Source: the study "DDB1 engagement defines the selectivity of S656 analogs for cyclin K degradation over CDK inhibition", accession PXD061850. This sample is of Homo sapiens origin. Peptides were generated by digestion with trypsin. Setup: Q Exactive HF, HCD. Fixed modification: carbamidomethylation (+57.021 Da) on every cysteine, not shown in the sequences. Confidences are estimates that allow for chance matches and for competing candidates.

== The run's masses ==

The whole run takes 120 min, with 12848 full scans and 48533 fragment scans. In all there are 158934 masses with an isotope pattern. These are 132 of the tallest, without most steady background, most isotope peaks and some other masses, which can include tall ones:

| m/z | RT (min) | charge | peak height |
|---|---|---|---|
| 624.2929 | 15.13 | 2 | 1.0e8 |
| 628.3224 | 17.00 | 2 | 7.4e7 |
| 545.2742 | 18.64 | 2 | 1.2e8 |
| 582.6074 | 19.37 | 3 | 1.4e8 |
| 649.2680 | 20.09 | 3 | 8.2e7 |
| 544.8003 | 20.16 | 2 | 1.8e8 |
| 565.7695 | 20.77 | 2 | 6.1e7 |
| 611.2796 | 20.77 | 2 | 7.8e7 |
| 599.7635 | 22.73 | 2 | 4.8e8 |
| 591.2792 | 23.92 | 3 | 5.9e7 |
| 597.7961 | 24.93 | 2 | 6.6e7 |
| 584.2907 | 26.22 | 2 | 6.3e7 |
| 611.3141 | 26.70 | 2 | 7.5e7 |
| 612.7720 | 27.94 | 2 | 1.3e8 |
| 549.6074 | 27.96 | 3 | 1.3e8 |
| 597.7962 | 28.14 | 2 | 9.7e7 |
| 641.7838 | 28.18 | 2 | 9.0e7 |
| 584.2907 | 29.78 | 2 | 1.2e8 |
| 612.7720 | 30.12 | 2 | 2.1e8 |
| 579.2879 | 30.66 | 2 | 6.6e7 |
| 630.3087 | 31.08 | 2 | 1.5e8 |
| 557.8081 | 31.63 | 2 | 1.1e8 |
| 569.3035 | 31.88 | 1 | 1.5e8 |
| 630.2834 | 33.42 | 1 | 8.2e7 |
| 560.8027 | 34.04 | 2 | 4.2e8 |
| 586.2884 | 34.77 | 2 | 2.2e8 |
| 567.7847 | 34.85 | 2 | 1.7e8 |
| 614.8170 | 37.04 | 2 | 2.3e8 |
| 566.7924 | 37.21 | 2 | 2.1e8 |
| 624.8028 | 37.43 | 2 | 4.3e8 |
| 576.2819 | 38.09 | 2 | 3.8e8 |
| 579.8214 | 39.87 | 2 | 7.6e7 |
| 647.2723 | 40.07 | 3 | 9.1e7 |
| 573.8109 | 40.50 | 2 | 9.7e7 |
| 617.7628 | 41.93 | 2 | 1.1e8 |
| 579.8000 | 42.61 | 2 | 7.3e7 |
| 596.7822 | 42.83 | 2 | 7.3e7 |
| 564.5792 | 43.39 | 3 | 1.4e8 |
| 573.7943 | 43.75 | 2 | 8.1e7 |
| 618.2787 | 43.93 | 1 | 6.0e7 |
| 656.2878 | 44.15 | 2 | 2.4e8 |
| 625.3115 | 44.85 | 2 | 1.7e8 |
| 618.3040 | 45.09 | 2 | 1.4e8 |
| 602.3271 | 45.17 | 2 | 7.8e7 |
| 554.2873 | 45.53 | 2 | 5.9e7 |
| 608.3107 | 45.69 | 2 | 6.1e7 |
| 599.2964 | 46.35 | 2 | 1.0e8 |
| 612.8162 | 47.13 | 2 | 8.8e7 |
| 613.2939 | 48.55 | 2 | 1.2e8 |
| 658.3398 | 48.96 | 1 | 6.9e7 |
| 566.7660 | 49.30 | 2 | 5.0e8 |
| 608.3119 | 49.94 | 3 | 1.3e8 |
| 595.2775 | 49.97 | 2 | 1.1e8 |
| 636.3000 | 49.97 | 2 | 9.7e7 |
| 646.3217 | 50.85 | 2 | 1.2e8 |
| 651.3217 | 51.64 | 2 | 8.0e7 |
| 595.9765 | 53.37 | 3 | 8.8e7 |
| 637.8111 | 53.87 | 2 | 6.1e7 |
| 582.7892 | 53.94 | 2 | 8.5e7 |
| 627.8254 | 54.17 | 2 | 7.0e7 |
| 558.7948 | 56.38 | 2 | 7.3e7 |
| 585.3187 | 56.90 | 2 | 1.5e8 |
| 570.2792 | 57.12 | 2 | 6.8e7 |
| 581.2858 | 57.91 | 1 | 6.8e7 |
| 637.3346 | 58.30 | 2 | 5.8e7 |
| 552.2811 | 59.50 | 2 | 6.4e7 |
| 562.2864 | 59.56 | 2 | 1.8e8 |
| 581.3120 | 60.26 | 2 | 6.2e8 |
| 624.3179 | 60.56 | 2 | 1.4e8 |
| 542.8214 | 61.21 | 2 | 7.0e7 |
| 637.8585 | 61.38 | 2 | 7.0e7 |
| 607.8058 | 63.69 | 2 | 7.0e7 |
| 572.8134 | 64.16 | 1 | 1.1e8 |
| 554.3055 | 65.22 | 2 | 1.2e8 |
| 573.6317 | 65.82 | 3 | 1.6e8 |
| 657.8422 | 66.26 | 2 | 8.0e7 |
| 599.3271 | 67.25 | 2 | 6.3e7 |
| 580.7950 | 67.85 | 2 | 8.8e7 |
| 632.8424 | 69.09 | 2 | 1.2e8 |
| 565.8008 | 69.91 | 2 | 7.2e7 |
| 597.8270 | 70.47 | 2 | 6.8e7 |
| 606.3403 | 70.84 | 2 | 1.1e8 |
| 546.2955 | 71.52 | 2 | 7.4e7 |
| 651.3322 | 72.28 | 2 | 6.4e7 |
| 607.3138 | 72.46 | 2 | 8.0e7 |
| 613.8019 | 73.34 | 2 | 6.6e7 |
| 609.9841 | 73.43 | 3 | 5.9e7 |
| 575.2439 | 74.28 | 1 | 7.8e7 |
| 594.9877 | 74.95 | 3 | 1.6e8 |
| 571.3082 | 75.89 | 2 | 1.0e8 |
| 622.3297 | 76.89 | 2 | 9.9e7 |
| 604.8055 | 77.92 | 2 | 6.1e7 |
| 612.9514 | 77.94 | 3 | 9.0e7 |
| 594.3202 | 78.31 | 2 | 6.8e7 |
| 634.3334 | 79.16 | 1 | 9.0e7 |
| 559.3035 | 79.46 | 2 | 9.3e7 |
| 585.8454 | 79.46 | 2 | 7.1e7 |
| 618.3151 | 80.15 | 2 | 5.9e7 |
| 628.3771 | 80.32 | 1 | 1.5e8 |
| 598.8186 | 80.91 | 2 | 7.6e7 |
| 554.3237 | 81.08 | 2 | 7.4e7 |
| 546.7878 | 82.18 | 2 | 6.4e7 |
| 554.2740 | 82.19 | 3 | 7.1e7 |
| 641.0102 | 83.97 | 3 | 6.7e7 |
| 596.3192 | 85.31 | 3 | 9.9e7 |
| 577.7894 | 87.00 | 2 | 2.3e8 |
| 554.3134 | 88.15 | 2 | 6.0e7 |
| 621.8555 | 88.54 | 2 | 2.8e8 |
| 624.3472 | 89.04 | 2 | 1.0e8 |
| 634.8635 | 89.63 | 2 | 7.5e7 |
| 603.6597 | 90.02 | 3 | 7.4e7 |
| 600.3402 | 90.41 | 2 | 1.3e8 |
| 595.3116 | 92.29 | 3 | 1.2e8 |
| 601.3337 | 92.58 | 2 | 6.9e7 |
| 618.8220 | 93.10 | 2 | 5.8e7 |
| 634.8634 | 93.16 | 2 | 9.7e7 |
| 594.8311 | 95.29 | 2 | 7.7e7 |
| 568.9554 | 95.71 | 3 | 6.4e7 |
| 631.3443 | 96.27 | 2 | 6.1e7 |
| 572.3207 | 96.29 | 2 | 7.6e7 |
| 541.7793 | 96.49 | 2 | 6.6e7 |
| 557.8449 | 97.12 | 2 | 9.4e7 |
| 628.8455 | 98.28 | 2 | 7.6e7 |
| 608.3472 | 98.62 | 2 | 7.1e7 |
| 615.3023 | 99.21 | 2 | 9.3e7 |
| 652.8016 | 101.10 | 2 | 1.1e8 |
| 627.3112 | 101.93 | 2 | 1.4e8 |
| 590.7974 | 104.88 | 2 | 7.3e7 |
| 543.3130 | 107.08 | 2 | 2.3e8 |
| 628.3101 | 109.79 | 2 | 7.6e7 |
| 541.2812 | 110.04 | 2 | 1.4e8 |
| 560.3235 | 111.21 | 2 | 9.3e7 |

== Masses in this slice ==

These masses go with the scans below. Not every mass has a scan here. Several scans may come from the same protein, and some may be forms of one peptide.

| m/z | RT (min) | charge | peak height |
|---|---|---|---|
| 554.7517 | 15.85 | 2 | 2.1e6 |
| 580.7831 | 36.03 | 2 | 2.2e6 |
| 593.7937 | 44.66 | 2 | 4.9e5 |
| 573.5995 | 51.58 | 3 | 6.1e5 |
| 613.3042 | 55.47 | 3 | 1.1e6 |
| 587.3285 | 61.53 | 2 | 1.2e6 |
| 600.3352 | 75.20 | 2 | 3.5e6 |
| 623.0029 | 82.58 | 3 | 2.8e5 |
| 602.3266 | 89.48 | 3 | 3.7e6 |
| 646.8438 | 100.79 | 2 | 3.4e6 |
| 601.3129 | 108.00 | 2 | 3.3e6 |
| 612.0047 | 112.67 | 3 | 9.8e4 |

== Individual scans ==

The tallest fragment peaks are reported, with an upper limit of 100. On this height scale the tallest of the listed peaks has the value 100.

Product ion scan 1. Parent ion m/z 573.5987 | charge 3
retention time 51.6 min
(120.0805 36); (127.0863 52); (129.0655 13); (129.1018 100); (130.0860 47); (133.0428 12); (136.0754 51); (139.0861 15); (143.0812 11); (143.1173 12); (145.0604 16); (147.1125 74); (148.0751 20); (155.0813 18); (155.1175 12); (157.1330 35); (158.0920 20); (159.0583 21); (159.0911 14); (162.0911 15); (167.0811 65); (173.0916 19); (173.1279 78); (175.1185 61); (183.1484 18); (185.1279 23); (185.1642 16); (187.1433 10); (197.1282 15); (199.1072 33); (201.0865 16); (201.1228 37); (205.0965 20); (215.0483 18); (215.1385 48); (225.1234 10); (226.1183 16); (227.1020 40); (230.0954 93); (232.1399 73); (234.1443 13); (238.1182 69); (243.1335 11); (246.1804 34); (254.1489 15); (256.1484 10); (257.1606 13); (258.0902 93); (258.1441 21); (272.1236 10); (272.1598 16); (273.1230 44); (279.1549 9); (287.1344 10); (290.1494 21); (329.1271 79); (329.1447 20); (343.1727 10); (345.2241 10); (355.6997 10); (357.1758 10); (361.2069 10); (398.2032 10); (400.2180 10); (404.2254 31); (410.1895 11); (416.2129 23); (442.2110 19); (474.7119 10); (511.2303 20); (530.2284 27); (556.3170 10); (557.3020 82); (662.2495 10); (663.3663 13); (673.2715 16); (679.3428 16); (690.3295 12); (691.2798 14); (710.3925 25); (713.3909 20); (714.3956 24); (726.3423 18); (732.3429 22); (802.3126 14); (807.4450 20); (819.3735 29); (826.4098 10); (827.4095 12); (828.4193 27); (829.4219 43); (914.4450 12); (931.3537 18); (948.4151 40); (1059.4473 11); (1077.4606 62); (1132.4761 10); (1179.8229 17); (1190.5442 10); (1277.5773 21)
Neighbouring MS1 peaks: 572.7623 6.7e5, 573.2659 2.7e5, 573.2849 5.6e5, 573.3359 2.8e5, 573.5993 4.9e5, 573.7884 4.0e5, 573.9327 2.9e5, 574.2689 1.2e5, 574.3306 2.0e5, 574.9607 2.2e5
Peptide: (+26)-ACALSIEESCRPGDK (fairly high, 90%)
Ions assigned: 129.1018 (y1-H2O) | 130.0860 (y1-NH3) | 133.0428 (immonium C(cam)) | 147.1125 (y1) | 230.0954 (a2) | 254.1489 (ALS-H2O internal) | 258.0902 (b2) | 272.1598 (ALS internal) | 329.1271 (b3) | 398.2032 (y4-H2O) | 410.1895 (y7^2) | 416.2129 (y4) | 442.2110 (b4) | 474.7119 (y8^2) | 511.2303 (b5-H2O) | 530.2284 (y9-H2O^2) | 732.3429 (y6) | 819.3735 (y7) | 948.4151 (y8) | 1059.4473 (y9-H2O) | 1077.4606 (y9) | 1190.5442 (y10) | 1277.5773 (y11)

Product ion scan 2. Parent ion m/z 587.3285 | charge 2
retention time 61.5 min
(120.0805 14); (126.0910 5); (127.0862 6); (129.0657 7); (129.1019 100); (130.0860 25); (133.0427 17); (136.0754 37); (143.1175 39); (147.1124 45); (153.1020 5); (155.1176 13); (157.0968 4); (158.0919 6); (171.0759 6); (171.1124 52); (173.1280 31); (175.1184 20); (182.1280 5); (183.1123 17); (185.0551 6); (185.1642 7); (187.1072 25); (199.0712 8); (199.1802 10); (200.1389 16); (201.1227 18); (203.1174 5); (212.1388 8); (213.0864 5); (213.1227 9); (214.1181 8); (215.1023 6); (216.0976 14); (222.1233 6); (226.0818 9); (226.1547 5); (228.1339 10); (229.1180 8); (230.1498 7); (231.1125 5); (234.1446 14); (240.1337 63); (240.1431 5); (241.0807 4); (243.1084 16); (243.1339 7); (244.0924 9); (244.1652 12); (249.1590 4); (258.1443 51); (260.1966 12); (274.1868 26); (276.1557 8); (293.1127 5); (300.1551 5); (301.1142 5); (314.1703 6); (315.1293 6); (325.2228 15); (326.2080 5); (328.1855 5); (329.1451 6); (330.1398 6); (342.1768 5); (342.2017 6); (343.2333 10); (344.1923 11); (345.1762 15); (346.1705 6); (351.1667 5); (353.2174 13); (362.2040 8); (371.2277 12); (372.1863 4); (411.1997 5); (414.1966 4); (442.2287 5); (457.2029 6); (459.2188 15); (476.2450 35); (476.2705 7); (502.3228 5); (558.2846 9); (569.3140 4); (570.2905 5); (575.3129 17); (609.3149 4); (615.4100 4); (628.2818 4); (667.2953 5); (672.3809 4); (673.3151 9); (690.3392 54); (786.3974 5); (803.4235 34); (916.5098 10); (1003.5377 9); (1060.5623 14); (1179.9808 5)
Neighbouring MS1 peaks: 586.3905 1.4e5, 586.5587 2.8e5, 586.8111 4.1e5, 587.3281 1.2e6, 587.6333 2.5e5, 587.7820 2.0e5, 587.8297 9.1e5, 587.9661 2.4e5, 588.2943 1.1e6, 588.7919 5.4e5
Peptide: IGSLIDVNQSK (high, 99%)
Ions assigned: 129.1019 (y1-H2O) | 130.0860 (y1-NH3) | 143.1175 (a2) | 147.1124 (y1) | 153.1020 (b2-H2O) | 171.1124 (b2) | 173.1280 (SL-CO internal) | 183.1123 (SL-H2O internal) | 187.1072 (DV-CO internal) | 201.1227 (SL internal) | 214.1181 (VN internal) | 215.1023 (DV internal) | 216.0976 (QS internal) | 229.1180 (ID internal) | 230.1498 (a3) | 234.1446 (y2) | 240.1337 (b3-H2O) | 243.1084 (NQ internal) | 258.1443 (b3) | 328.1855 (IDV internal) | 329.1451 (DVN internal) | 330.1398 (NQS internal) | 342.1768 (VNQ internal) | 342.2017 (LID internal) | 343.2333 (a4) | 344.1923 (y3-H2O) | 345.1762 (y3-NH3) | 353.2174 (b4-H2O) | 362.2040 (y3) | 371.2277 (b4) | 442.2287 (IDVN internal) | 457.2029 (DVNQ internal) | 459.2188 (y4-NH3) | 476.2450 (y4) | 558.2846 (y5-NH3) | 575.3129 (y5) | 673.3151 (y6-NH3) | 690.3392 (y6) | 786.3974 (y7-NH3) | 803.4235 (y7) | 916.5098 (y8) | 1003.5377 (y9) | 1060.5623 (y10)

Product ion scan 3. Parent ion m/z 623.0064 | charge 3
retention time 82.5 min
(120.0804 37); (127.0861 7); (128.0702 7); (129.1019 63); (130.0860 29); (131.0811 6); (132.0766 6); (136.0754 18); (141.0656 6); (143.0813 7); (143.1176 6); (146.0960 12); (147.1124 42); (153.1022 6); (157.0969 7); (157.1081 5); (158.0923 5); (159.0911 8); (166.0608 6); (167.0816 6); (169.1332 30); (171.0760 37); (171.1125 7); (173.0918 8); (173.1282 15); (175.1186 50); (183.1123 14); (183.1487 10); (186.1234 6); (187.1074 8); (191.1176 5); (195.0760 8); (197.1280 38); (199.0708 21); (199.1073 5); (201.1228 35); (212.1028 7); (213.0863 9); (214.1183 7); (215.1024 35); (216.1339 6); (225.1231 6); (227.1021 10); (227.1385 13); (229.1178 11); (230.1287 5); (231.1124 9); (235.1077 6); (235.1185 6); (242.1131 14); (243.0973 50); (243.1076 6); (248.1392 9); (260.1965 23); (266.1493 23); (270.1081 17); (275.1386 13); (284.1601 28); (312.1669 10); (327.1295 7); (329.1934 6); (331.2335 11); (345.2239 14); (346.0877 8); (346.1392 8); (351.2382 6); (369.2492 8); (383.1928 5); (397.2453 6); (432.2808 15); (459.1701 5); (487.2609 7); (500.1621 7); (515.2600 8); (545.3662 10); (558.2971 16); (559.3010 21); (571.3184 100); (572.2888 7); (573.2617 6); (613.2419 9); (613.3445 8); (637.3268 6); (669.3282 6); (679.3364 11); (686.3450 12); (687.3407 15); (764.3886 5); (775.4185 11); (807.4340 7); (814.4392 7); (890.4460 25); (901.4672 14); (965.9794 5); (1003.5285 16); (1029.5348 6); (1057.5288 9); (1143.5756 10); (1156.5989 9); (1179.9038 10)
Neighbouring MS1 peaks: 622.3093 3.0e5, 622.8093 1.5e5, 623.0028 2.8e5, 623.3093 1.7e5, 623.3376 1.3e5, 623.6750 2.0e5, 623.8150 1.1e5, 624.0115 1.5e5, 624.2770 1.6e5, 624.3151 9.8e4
Peptide: (+26)-IGSLIDVNQSKDPEGLR (fairly high, 85%) or another sequence or form (very low, 15%)
Ions assigned: 157.1081 (y1-H2O) | 158.0923 (y1-NH3) | 169.1332 (a2) | 175.1186 (y1) | 197.1280 (b2) | 266.1493 (b3-H2O) | 284.1601 (b3) | 345.2239 (y3) | 369.2492 (a4) | 397.2453 (b4) | 571.3184 (y5) | 572.2888 (y10^2) | 679.3364 (y12^2) | 686.3450 (y6) | 814.4392 (y7) | 901.4672 (y8) | 1029.5348 (y9) | 1143.5756 (y10)

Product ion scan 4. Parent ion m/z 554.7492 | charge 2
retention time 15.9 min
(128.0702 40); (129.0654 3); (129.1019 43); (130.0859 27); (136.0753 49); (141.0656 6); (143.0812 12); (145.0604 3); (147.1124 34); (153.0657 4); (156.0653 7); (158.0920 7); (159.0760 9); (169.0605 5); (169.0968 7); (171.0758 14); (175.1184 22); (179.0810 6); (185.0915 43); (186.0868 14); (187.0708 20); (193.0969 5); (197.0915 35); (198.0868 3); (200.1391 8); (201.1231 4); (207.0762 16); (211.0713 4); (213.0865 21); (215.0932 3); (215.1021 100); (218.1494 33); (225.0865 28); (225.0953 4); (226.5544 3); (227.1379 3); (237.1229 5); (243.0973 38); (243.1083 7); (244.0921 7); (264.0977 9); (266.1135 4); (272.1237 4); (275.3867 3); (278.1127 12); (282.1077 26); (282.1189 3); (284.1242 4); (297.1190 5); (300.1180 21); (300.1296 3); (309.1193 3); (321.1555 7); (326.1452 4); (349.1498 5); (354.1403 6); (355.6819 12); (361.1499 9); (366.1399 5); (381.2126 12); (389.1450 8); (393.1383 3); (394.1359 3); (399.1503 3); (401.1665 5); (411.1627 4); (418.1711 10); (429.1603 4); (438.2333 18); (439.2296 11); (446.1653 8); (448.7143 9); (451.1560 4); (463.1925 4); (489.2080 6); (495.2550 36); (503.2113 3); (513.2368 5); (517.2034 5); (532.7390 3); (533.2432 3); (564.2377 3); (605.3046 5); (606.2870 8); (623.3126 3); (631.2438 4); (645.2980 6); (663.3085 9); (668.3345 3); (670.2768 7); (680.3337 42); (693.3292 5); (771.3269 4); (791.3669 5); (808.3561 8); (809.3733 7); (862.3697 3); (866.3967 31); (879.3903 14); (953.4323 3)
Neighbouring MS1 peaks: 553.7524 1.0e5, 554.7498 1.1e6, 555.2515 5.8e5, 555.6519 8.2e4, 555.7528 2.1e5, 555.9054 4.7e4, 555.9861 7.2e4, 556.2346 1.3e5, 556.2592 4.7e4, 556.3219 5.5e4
Peptide: (+26)-ESGEGQGGYAK (fairly high, 90%)
Ions assigned: 128.0702 (a1) | 129.1019 (y1-H2O) | 130.0859 (y1-NH3) | 136.0753 (immonium Y) | 145.0604 (SG internal) | 147.1124 (y1) | 156.0653 (b1) | 158.0920 (GQ-CO internal) | 159.0760 (GE-CO internal) | 169.0605 (GE-H2O internal) | 186.0868 (GQ internal) | 187.0708 (GE internal) | 200.1391 (y2-H2O) | 201.1231 (y2-NH3) | 215.1021 (a2) | 218.1494 (y2) | 225.0865 (b2-H2O) | 243.0973 (b2) | 243.1083 (GQG internal) | 244.0921 (GEG internal) | 272.1237 (a3) | 278.1127 (GGY internal) | 282.1077 (b3-H2O) | 300.1180 (b3) | 300.1296 (GQGG internal) | 349.1498 (GGYA internal) | 381.2126 (y3) | 401.1665 (a4) | 429.1603 (b4) | 438.2333 (y4) | 495.2550 (y5) | 606.2870 (y6-NH3) | 623.3126 (y6) | 663.3085 (y7-NH3) | 680.3337 (y7) | 791.3669 (y8-H2O) | 809.3733 (y8) | 866.3967 (y9) | 953.4323 (y10)

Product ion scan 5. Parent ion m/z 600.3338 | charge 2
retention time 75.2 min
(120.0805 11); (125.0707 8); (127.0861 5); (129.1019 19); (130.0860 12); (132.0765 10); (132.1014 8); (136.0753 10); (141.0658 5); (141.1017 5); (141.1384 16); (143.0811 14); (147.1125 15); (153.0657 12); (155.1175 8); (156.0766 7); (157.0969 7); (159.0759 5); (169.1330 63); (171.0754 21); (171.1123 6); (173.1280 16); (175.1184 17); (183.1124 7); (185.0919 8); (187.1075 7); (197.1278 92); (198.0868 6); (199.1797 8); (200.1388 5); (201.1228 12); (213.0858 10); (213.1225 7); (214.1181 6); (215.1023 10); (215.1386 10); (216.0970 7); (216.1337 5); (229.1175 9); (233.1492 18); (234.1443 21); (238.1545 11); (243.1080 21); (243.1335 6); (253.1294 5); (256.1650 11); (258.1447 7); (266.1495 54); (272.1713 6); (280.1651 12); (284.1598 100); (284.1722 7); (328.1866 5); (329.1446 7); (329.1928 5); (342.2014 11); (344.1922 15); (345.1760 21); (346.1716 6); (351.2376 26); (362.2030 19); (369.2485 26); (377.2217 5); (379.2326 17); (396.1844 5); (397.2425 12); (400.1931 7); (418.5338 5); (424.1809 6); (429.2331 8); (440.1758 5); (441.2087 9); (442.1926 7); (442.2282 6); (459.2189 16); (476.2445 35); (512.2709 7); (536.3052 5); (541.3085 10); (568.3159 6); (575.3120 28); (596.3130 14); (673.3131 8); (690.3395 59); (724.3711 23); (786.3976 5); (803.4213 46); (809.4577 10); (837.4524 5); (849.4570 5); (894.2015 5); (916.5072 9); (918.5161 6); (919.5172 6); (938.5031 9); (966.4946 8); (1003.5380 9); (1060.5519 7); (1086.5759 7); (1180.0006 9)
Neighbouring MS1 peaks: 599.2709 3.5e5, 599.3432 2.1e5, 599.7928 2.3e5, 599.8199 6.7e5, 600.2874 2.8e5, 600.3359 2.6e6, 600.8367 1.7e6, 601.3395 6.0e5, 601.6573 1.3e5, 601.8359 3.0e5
Relative to scan 2, the neutral mass is about 26.01 Da heavier. The peaks in common include scan 2's y3, y4, y5, y6, y7, y8, y9 and y10. Shifted by that mass: scan 2's b2 to 197.1278, b3 to 284.1598, b4 to 397.2425.
Peptide: (+26)-IGSLIDVNQSK (fairly high, 90%)
Ions assigned: 129.1019 (y1-H2O) | 130.0860 (y1-NH3) | 147.1125 (y1) | 169.1330 (a2) | 173.1280 (SL-CO internal) | 183.1124 (SL-H2O internal) | 187.1075 (DV-CO internal) | 197.1278 (b2) | 198.0868 (QS-H2O internal) | 201.1228 (SL internal) | 214.1181 (VN internal) | 215.1023 (DV internal) | 216.0970 (QS internal) | 216.1337 (y2-H2O) | 229.1175 (ID internal) | 234.1443 (y2) | 243.1080 (NQ internal) | 256.1650 (a3) | 258.1447 (GSL internal) | 266.1495 (b3-H2O) | 284.1598 (b3) | 328.1866 (IDV internal) | 329.1446 (DVN internal) | 342.2014 (LID internal) | 344.1922 (y3-H2O) | 345.1760 (y3-NH3) | 362.2030 (y3) | 369.2485 (a4) | 379.2326 (b4-H2O) | 397.2425 (b4) | 429.2331 (SLID internal) | 442.2282 (IDVN internal) | 459.2189 (y4-NH3) | 476.2445 (y4) | 575.3120 (y5) | 673.3131 (y6-NH3) | 690.3395 (y6) | 786.3976 (y7-NH3) | 803.4213 (y7) | 916.5072 (y8) | 1003.5380 (y9) | 1060.5519 (y10)

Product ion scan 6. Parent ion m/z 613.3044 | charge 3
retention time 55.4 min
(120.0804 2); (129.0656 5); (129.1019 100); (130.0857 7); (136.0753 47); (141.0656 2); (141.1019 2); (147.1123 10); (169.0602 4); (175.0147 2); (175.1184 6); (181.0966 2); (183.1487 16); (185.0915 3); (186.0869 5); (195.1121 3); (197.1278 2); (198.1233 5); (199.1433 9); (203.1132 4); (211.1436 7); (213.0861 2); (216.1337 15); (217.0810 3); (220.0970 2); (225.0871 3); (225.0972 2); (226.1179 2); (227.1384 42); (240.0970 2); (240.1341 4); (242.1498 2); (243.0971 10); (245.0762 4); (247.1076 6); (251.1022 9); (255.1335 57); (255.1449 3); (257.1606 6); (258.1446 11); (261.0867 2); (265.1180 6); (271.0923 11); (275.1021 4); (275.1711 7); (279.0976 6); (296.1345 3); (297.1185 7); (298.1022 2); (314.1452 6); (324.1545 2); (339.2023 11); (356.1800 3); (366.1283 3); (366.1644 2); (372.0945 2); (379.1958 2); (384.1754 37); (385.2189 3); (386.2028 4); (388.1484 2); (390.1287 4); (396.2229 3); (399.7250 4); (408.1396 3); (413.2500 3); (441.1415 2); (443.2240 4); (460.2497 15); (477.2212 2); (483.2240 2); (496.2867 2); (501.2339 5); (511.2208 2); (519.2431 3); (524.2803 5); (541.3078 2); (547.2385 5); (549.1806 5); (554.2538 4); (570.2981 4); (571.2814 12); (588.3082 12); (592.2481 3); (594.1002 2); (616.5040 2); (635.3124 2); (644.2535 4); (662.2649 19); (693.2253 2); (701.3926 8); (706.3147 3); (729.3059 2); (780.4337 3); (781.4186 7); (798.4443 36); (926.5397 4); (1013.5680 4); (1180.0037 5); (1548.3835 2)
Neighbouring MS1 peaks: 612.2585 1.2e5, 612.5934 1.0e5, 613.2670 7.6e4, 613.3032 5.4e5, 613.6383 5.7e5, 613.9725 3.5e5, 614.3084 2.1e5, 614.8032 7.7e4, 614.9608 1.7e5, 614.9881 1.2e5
Peptide: (+26)-IDEYDYSKPIQGQQK (fairly high, 90%)
Ions assigned: 129.1019 (y1-H2O) | 130.0857 (y1-NH3) | 136.0753 (immonium Y) | 147.1123 (y1) | 183.1487 (PI-CO internal) | 186.0869 (QG internal) | 198.1233 (SK-H2O internal) | 211.1436 (PI internal) | 216.1337 (SK internal) | 217.0810 (DE-CO internal) | 227.1384 (a2) | 242.1498 (IQ internal) | 245.0762 (DE internal) | 251.1022 (YS internal) | 255.1335 (b2) | 257.1606 (y2-H2O) | 258.1446 (y2-NH3) | 275.1711 (y2) | 279.0976 (YD internal) | 314.1452 (QGQ internal) | 339.2023 (PIQ internal) | 356.1800 (a3) | 366.1283 (DYS internal) | 366.1644 (b3-H2O) | 379.1958 (YSK internal) | 384.1754 (b3) | 385.2189 (y3-H2O) | 386.2028 (y3-NH3) | 390.1287 (DEY-H2O internal) | 396.2229 (PIQG internal) | 399.7250 (y7^2) | 408.1396 (DEY internal) | 443.2240 (y4-NH3) | 460.2497 (y4) | 519.2431 (a4) | 524.2803 (PIQGQ internal) | 547.2385 (b4) | 571.2814 (y5-NH3) | 588.3082 (y5) | 644.2535 (b5-H2O) | 662.2649 (b5) | 701.3926 (y6) | 781.4186 (y7-NH3) | 798.4443 (y7) | 926.5397 (y8) | 1013.5680 (y9)

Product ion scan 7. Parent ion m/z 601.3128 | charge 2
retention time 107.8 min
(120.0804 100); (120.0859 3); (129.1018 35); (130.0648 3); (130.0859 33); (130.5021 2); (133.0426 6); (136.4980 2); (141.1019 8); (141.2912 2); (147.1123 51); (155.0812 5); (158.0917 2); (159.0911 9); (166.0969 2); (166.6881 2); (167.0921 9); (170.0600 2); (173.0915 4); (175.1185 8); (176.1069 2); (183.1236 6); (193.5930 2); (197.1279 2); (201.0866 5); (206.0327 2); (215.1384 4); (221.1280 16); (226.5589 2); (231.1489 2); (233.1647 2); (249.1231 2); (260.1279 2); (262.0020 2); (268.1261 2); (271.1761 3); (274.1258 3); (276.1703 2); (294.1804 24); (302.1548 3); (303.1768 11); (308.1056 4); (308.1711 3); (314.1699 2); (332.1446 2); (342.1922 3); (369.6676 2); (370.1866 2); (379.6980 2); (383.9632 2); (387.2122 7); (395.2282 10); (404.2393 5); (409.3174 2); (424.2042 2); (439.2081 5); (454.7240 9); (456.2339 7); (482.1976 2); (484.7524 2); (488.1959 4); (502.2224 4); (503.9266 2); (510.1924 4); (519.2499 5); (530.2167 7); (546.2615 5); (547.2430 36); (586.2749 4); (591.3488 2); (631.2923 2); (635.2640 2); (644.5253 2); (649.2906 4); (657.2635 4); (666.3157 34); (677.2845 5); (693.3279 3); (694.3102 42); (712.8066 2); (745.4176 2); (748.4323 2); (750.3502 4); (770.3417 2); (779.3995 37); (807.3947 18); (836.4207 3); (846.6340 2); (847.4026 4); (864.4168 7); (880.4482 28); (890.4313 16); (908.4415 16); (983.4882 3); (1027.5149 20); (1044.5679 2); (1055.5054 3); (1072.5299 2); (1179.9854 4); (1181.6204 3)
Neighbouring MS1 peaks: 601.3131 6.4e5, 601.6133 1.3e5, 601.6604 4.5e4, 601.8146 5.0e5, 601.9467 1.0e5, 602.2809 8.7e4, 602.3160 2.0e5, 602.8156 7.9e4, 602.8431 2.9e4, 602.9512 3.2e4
Peptide: (+26)-RGFCFITFK (fairly high, 90%)
Ions assigned: 120.0804 (immonium F) | 129.1018 (y1-H2O) | 130.0859 (y1-NH3) | 133.0426 (immonium C(cam)) | 147.1123 (y1) | 183.1236 (b1) | 197.1279 (IT-H2O internal) | 215.1384 (IT internal) | 221.1280 (TF-CO internal) | 249.1231 (TF internal) | 274.1258 (b4^2) | 276.1703 (y2-H2O) | 294.1804 (y2) | 308.1056 (FC internal) | 370.1866 (b3-NH3) | 387.2122 (b3) | 395.2282 (y3) | 454.7240 (b7^2) | 519.2499 (b8-H2O^2) | 530.2167 (b4-NH3) | 547.2430 (b4) | 666.3157 (a5) | 677.2845 (b5-NH3) | 694.3102 (b5) | 779.3995 (a6) | 807.3947 (b6) | 880.4482 (a7) | 890.4313 (b7-H2O) | 908.4415 (b7) | 1027.5149 (a8) | 1055.5054 (b8)

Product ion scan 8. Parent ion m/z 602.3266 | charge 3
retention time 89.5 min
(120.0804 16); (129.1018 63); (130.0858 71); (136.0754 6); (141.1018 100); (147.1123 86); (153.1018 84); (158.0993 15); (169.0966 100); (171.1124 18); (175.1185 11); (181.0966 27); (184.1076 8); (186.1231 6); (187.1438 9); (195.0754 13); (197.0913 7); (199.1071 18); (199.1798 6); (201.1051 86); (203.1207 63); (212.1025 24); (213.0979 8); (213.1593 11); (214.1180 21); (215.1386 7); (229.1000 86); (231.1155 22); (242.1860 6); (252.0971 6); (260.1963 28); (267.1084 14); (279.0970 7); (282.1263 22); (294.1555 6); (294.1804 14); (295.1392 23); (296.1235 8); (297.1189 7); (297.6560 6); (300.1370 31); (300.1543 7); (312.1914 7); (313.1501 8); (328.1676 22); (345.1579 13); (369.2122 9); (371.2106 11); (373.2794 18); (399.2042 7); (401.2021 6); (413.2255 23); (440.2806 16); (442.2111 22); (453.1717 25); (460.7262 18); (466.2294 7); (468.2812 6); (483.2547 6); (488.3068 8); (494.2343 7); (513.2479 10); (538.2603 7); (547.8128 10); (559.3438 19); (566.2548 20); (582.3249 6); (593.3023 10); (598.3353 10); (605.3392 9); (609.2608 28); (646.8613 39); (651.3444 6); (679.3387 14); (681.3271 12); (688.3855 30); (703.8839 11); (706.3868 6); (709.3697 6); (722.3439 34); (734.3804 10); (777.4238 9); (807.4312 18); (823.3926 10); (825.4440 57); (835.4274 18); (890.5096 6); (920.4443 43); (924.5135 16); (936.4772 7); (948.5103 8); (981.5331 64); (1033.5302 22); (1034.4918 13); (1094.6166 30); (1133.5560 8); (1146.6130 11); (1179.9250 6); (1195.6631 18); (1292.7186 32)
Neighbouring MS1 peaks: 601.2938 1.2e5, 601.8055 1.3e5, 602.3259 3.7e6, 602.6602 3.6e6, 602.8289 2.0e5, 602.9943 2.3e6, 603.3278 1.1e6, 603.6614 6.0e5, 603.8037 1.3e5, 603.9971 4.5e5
Peptide: APMVNPTLGVHEADLLK (high, 99%)
Ions assigned: 129.1018 (y1-H2O) | 130.0858 (y1-NH3) | 141.1018 (a2) | 147.1123 (y1) | 169.0966 (b2) | 171.1124 (LG internal) | 181.0966 (PT-H2O internal) | 184.1076 (NP-CO internal) | 186.1231 (VN-CO internal) | 187.1438 (y3^2) | 199.1071 (PT internal) | 201.1051 (PM-CO internal) | 203.1207 (MV-CO internal) | 212.1025 (NP internal) | 214.1180 (VN internal) | 215.1386 (TL internal) | 229.1000 (PM internal) | 231.1155 (MV internal) | 242.1860 (y2-H2O) | 260.1963 (y2) | 267.1084 (HE internal) | 282.1263 (b3-H2O) | 294.1555 (GVH internal) | 294.1804 (PTL-H2O internal) | 295.1392 (NPT-H2O internal) | 300.1370 (b3) | 300.1543 (ADL internal) | 312.1914 (PTL internal) | 313.1501 (NPT internal) | 328.1676 (PMV internal) | 345.1579 (MVN internal) | 369.2122 (PTLG internal) | 371.2106 (a4) | 373.2794 (y3) | 399.2042 (b4) | 413.2255 (y7^2) | 442.2111 (PMVN internal) | 453.1717 (HEAD internal) | 468.2812 (PTLGV internal) | 488.3068 (y4) | 513.2479 (b5) | 547.8128 (y10^2) | 559.3438 (y5) | 598.3353 (y11^2) | 605.3392 (PTLGVH internal) | 646.8613 (y12^2) | 688.3855 (y6) | 703.8839 (y13^2) | 807.4312 (y7-H2O) | 825.4440 (y7) | 924.5135 (y8) | 981.5331 (y9) | 1094.6166 (y10) | 1195.6631 (y11) | 1292.7186 (y12)

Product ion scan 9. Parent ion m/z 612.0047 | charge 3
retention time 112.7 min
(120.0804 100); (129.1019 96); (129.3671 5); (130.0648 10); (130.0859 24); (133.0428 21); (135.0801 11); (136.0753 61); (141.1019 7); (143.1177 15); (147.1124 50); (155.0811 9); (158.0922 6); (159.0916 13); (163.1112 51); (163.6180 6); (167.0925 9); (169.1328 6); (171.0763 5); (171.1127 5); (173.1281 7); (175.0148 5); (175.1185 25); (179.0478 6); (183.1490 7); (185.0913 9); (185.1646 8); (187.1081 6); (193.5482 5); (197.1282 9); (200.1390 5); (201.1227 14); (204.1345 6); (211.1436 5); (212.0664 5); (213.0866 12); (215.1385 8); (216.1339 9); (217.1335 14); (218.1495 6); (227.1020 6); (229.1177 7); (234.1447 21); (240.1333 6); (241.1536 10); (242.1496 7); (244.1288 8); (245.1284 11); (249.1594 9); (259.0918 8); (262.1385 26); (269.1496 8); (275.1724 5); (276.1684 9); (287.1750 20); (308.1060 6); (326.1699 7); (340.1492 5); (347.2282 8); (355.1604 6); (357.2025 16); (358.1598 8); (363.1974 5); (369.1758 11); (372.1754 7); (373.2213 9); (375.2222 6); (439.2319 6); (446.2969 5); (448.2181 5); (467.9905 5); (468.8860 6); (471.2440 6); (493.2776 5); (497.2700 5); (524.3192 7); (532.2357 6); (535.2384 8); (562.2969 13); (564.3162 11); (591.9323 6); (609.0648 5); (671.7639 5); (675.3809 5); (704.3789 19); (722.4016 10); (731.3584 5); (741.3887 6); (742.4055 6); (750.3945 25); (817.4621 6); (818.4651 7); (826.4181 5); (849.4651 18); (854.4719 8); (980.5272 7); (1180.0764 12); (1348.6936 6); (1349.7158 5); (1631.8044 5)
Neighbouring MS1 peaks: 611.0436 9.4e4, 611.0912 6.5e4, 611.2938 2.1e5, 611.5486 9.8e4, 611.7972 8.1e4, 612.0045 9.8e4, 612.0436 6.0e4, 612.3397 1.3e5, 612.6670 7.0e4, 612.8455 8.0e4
Peptide: IPFKPDGVYIEEVLSK (high, 99%)
Ions assigned: 120.0804 (immonium F) | 129.1019 (y1-H2O) | 130.0859 (y1-NH3) | 136.0753 (immonium Y) | 147.1124 (y1) | 183.1490 (a2) | 211.1436 (b2) | 215.1385 (y4-NH3^2) | 216.1339 (y2-H2O) | 234.1447 (y2) | 340.1492 (EEV-H2O internal) | 347.2282 (y3) | 358.1598 (EEV internal) | 369.1758 (PDGV internal) | 372.1754 (IEE internal) | 373.2213 (PFK internal) | 446.2969 (y4) | 471.2440 (IEEV internal) | 532.2357 (PDGVY internal) | 535.2384 (YIEE internal) | 704.3789 (y6) | 817.4621 (y7) | 854.4719 (b8) | 980.5272 (y8) | 1348.6936 (y12)

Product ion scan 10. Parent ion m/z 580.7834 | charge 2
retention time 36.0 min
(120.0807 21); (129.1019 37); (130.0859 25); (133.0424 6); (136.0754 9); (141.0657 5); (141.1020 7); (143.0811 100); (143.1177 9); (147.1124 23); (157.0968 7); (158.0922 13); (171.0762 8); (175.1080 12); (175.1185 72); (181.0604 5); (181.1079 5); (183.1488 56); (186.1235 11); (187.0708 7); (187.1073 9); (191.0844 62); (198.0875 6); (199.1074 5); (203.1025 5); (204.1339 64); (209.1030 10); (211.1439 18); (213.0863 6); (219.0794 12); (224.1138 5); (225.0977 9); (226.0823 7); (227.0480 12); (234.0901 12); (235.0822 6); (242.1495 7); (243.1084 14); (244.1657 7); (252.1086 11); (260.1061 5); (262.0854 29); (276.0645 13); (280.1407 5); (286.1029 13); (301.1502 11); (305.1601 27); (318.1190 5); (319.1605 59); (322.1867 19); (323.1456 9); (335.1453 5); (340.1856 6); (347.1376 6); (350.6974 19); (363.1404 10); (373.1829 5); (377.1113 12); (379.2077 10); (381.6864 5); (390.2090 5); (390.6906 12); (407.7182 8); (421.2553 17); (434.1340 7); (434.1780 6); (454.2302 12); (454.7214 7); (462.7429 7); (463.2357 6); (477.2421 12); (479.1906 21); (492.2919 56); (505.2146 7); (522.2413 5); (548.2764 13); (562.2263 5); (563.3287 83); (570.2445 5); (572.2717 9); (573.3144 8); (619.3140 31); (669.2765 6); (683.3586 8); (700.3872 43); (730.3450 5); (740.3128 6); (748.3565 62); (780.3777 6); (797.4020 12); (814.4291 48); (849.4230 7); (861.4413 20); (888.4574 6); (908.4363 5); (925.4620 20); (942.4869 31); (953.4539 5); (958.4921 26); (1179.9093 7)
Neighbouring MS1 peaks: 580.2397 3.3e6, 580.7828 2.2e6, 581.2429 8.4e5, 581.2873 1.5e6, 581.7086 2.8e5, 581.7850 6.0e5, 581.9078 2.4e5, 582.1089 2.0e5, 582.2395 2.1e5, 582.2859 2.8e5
Peptide: SMQNHAAVFR (high, 99%)
Ions assigned: 120.0807 (immonium F) | 158.0922 (y1-NH3) | 175.1185 (y1) | 191.0844 (a2) | 219.0794 (b2) | 242.1495 (AAV internal) | 280.1407 (HAA internal) | 305.1601 (y2-NH3) | 322.1867 (y2) | 323.1456 (NHA internal) | 335.1453 (b6^2) | 347.1376 (b3) | 350.6974 (y6^2) | 379.2077 (HAAV internal) | 407.7182 (y7^2) | 421.2553 (y3) | 463.2357 (y8-NH3^2) | 492.2919 (y4) | 563.3287 (y5) | 572.2717 (parent-NH3^2) | 669.2765 (b6) | 683.3586 (y6-NH3) | 700.3872 (y6) | 740.3128 (b7) | 797.4020 (y7-NH3) | 814.4291 (y7) | 925.4620 (y8-NH3) | 942.4869 (y8)

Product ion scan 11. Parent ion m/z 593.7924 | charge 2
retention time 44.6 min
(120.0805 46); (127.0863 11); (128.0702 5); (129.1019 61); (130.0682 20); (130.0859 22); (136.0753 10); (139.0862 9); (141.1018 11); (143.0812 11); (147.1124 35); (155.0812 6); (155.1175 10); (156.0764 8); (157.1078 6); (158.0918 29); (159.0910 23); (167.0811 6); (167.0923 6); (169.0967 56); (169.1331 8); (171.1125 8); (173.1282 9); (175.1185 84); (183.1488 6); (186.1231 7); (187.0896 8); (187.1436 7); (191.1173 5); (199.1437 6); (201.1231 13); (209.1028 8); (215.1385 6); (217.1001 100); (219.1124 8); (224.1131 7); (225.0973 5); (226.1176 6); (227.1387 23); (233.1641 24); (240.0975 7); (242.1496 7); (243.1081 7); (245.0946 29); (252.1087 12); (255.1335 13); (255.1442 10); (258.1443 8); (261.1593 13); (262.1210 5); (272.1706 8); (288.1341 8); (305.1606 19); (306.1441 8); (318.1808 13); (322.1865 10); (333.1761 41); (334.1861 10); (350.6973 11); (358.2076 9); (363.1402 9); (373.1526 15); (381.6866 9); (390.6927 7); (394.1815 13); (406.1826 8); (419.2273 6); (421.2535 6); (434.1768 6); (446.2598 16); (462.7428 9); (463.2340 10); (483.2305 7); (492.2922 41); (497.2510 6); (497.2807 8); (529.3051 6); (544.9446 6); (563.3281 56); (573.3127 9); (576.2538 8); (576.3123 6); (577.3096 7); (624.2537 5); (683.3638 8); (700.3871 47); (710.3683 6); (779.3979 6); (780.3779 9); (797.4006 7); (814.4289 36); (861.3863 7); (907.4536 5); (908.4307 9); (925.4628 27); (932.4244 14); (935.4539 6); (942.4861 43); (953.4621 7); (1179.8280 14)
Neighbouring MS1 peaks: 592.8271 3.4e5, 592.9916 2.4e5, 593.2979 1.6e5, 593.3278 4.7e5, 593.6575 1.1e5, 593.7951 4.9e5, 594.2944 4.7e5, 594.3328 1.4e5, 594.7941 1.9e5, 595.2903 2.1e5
Relative to scan 10, the neutral mass is about 26.02 Da heavier. Shared peaks include scan 10's y2, y3, y4, y5, y6, y6^2, y7 and y8. Moved by the same mass: that scan's b2 to 245.0946, b3 to 373.1526.
Peptide: (+26)-SMQNHAAVFR (fairly high, 90%)
Ions assigned: 120.0805 (immonium F) | 143.0812 (AA internal) | 157.1078 (y1-H2O) | 158.0918 (y1-NH3) | 171.1125 (AV internal) | 175.1185 (y1) | 209.1028 (HA internal) | 217.1001 (a2) | 224.1131 (NH-CO internal) | 242.1496 (AAV internal) | 243.1081 (QN internal) | 245.0946 (b2) | 252.1087 (NH internal) | 305.1606 (y2-NH3) | 318.1808 (AVF internal) | 322.1865 (y2) | 350.6973 (y6^2) | 373.1526 (b3) | 394.1815 (NHAA internal) | 421.2535 (y3) | 463.2340 (y8-NH3^2) | 492.2922 (y4) | 563.3281 (y5) | 624.2537 (b5) | 683.3638 (y6-NH3) | 700.3871 (y6) | 797.4006 (y7-NH3) | 814.4289 (y7) | 925.4628 (y8-NH3) | 942.4861 (y8)

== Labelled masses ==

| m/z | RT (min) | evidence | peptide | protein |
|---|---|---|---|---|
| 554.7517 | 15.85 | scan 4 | (+26)-ESGEGQGGYAK | NNT |
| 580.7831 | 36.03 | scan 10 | SMQNHAAVFR | SDHA |
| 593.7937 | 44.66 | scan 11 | (+26)-SMQNHAAVFR | SDHA |
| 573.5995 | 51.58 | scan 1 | (+26)-ACALSIEESCRPGDK | SDHA |
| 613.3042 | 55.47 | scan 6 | (+26)-IDEYDYSKPIQGQQK | SDHA |
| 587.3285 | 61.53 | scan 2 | IGSLIDVNQSK | MAGOHB (or a close relative) |
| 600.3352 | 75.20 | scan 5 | (+26)-IGSLIDVNQSK | MAGOHB (or a close relative) |
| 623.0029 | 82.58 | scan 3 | (+26)-IGSLIDVNQSKDPEGLR | MAGOHB (or a close relative) |
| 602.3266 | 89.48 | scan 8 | APMVNPTLGVHEADLLK | NNT |
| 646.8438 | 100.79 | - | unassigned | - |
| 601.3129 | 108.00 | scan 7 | (+26)-RGFCFITFK | HNRNPD |
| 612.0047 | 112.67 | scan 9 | IPFKPDGVYIEEVLSK | OGFRL1 |

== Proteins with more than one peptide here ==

- Scans 1, 6, 10 and 11: 3 peptides of Succinate dehydrogenase [ubiquinone] flavoprotein subunit, mitochondrial (SDHA, P31040). These scans cover residues 466-480, 518-527 and 601-615 of its 664 residues.
- Scans 2, 3 and 5: 2 peptides of Protein mago nashi homolog 2 (MAGOHB, Q96A72). These scans cover residues 106-122 of its 148 residues. Each could also come from a close relative.
- Scans 4 and 8: 2 peptides of NAD(P) transhydrogenase, mitochondrial (NNT, Q13423). These scans cover residues 130-146 and 280-290 of its 1086 residues.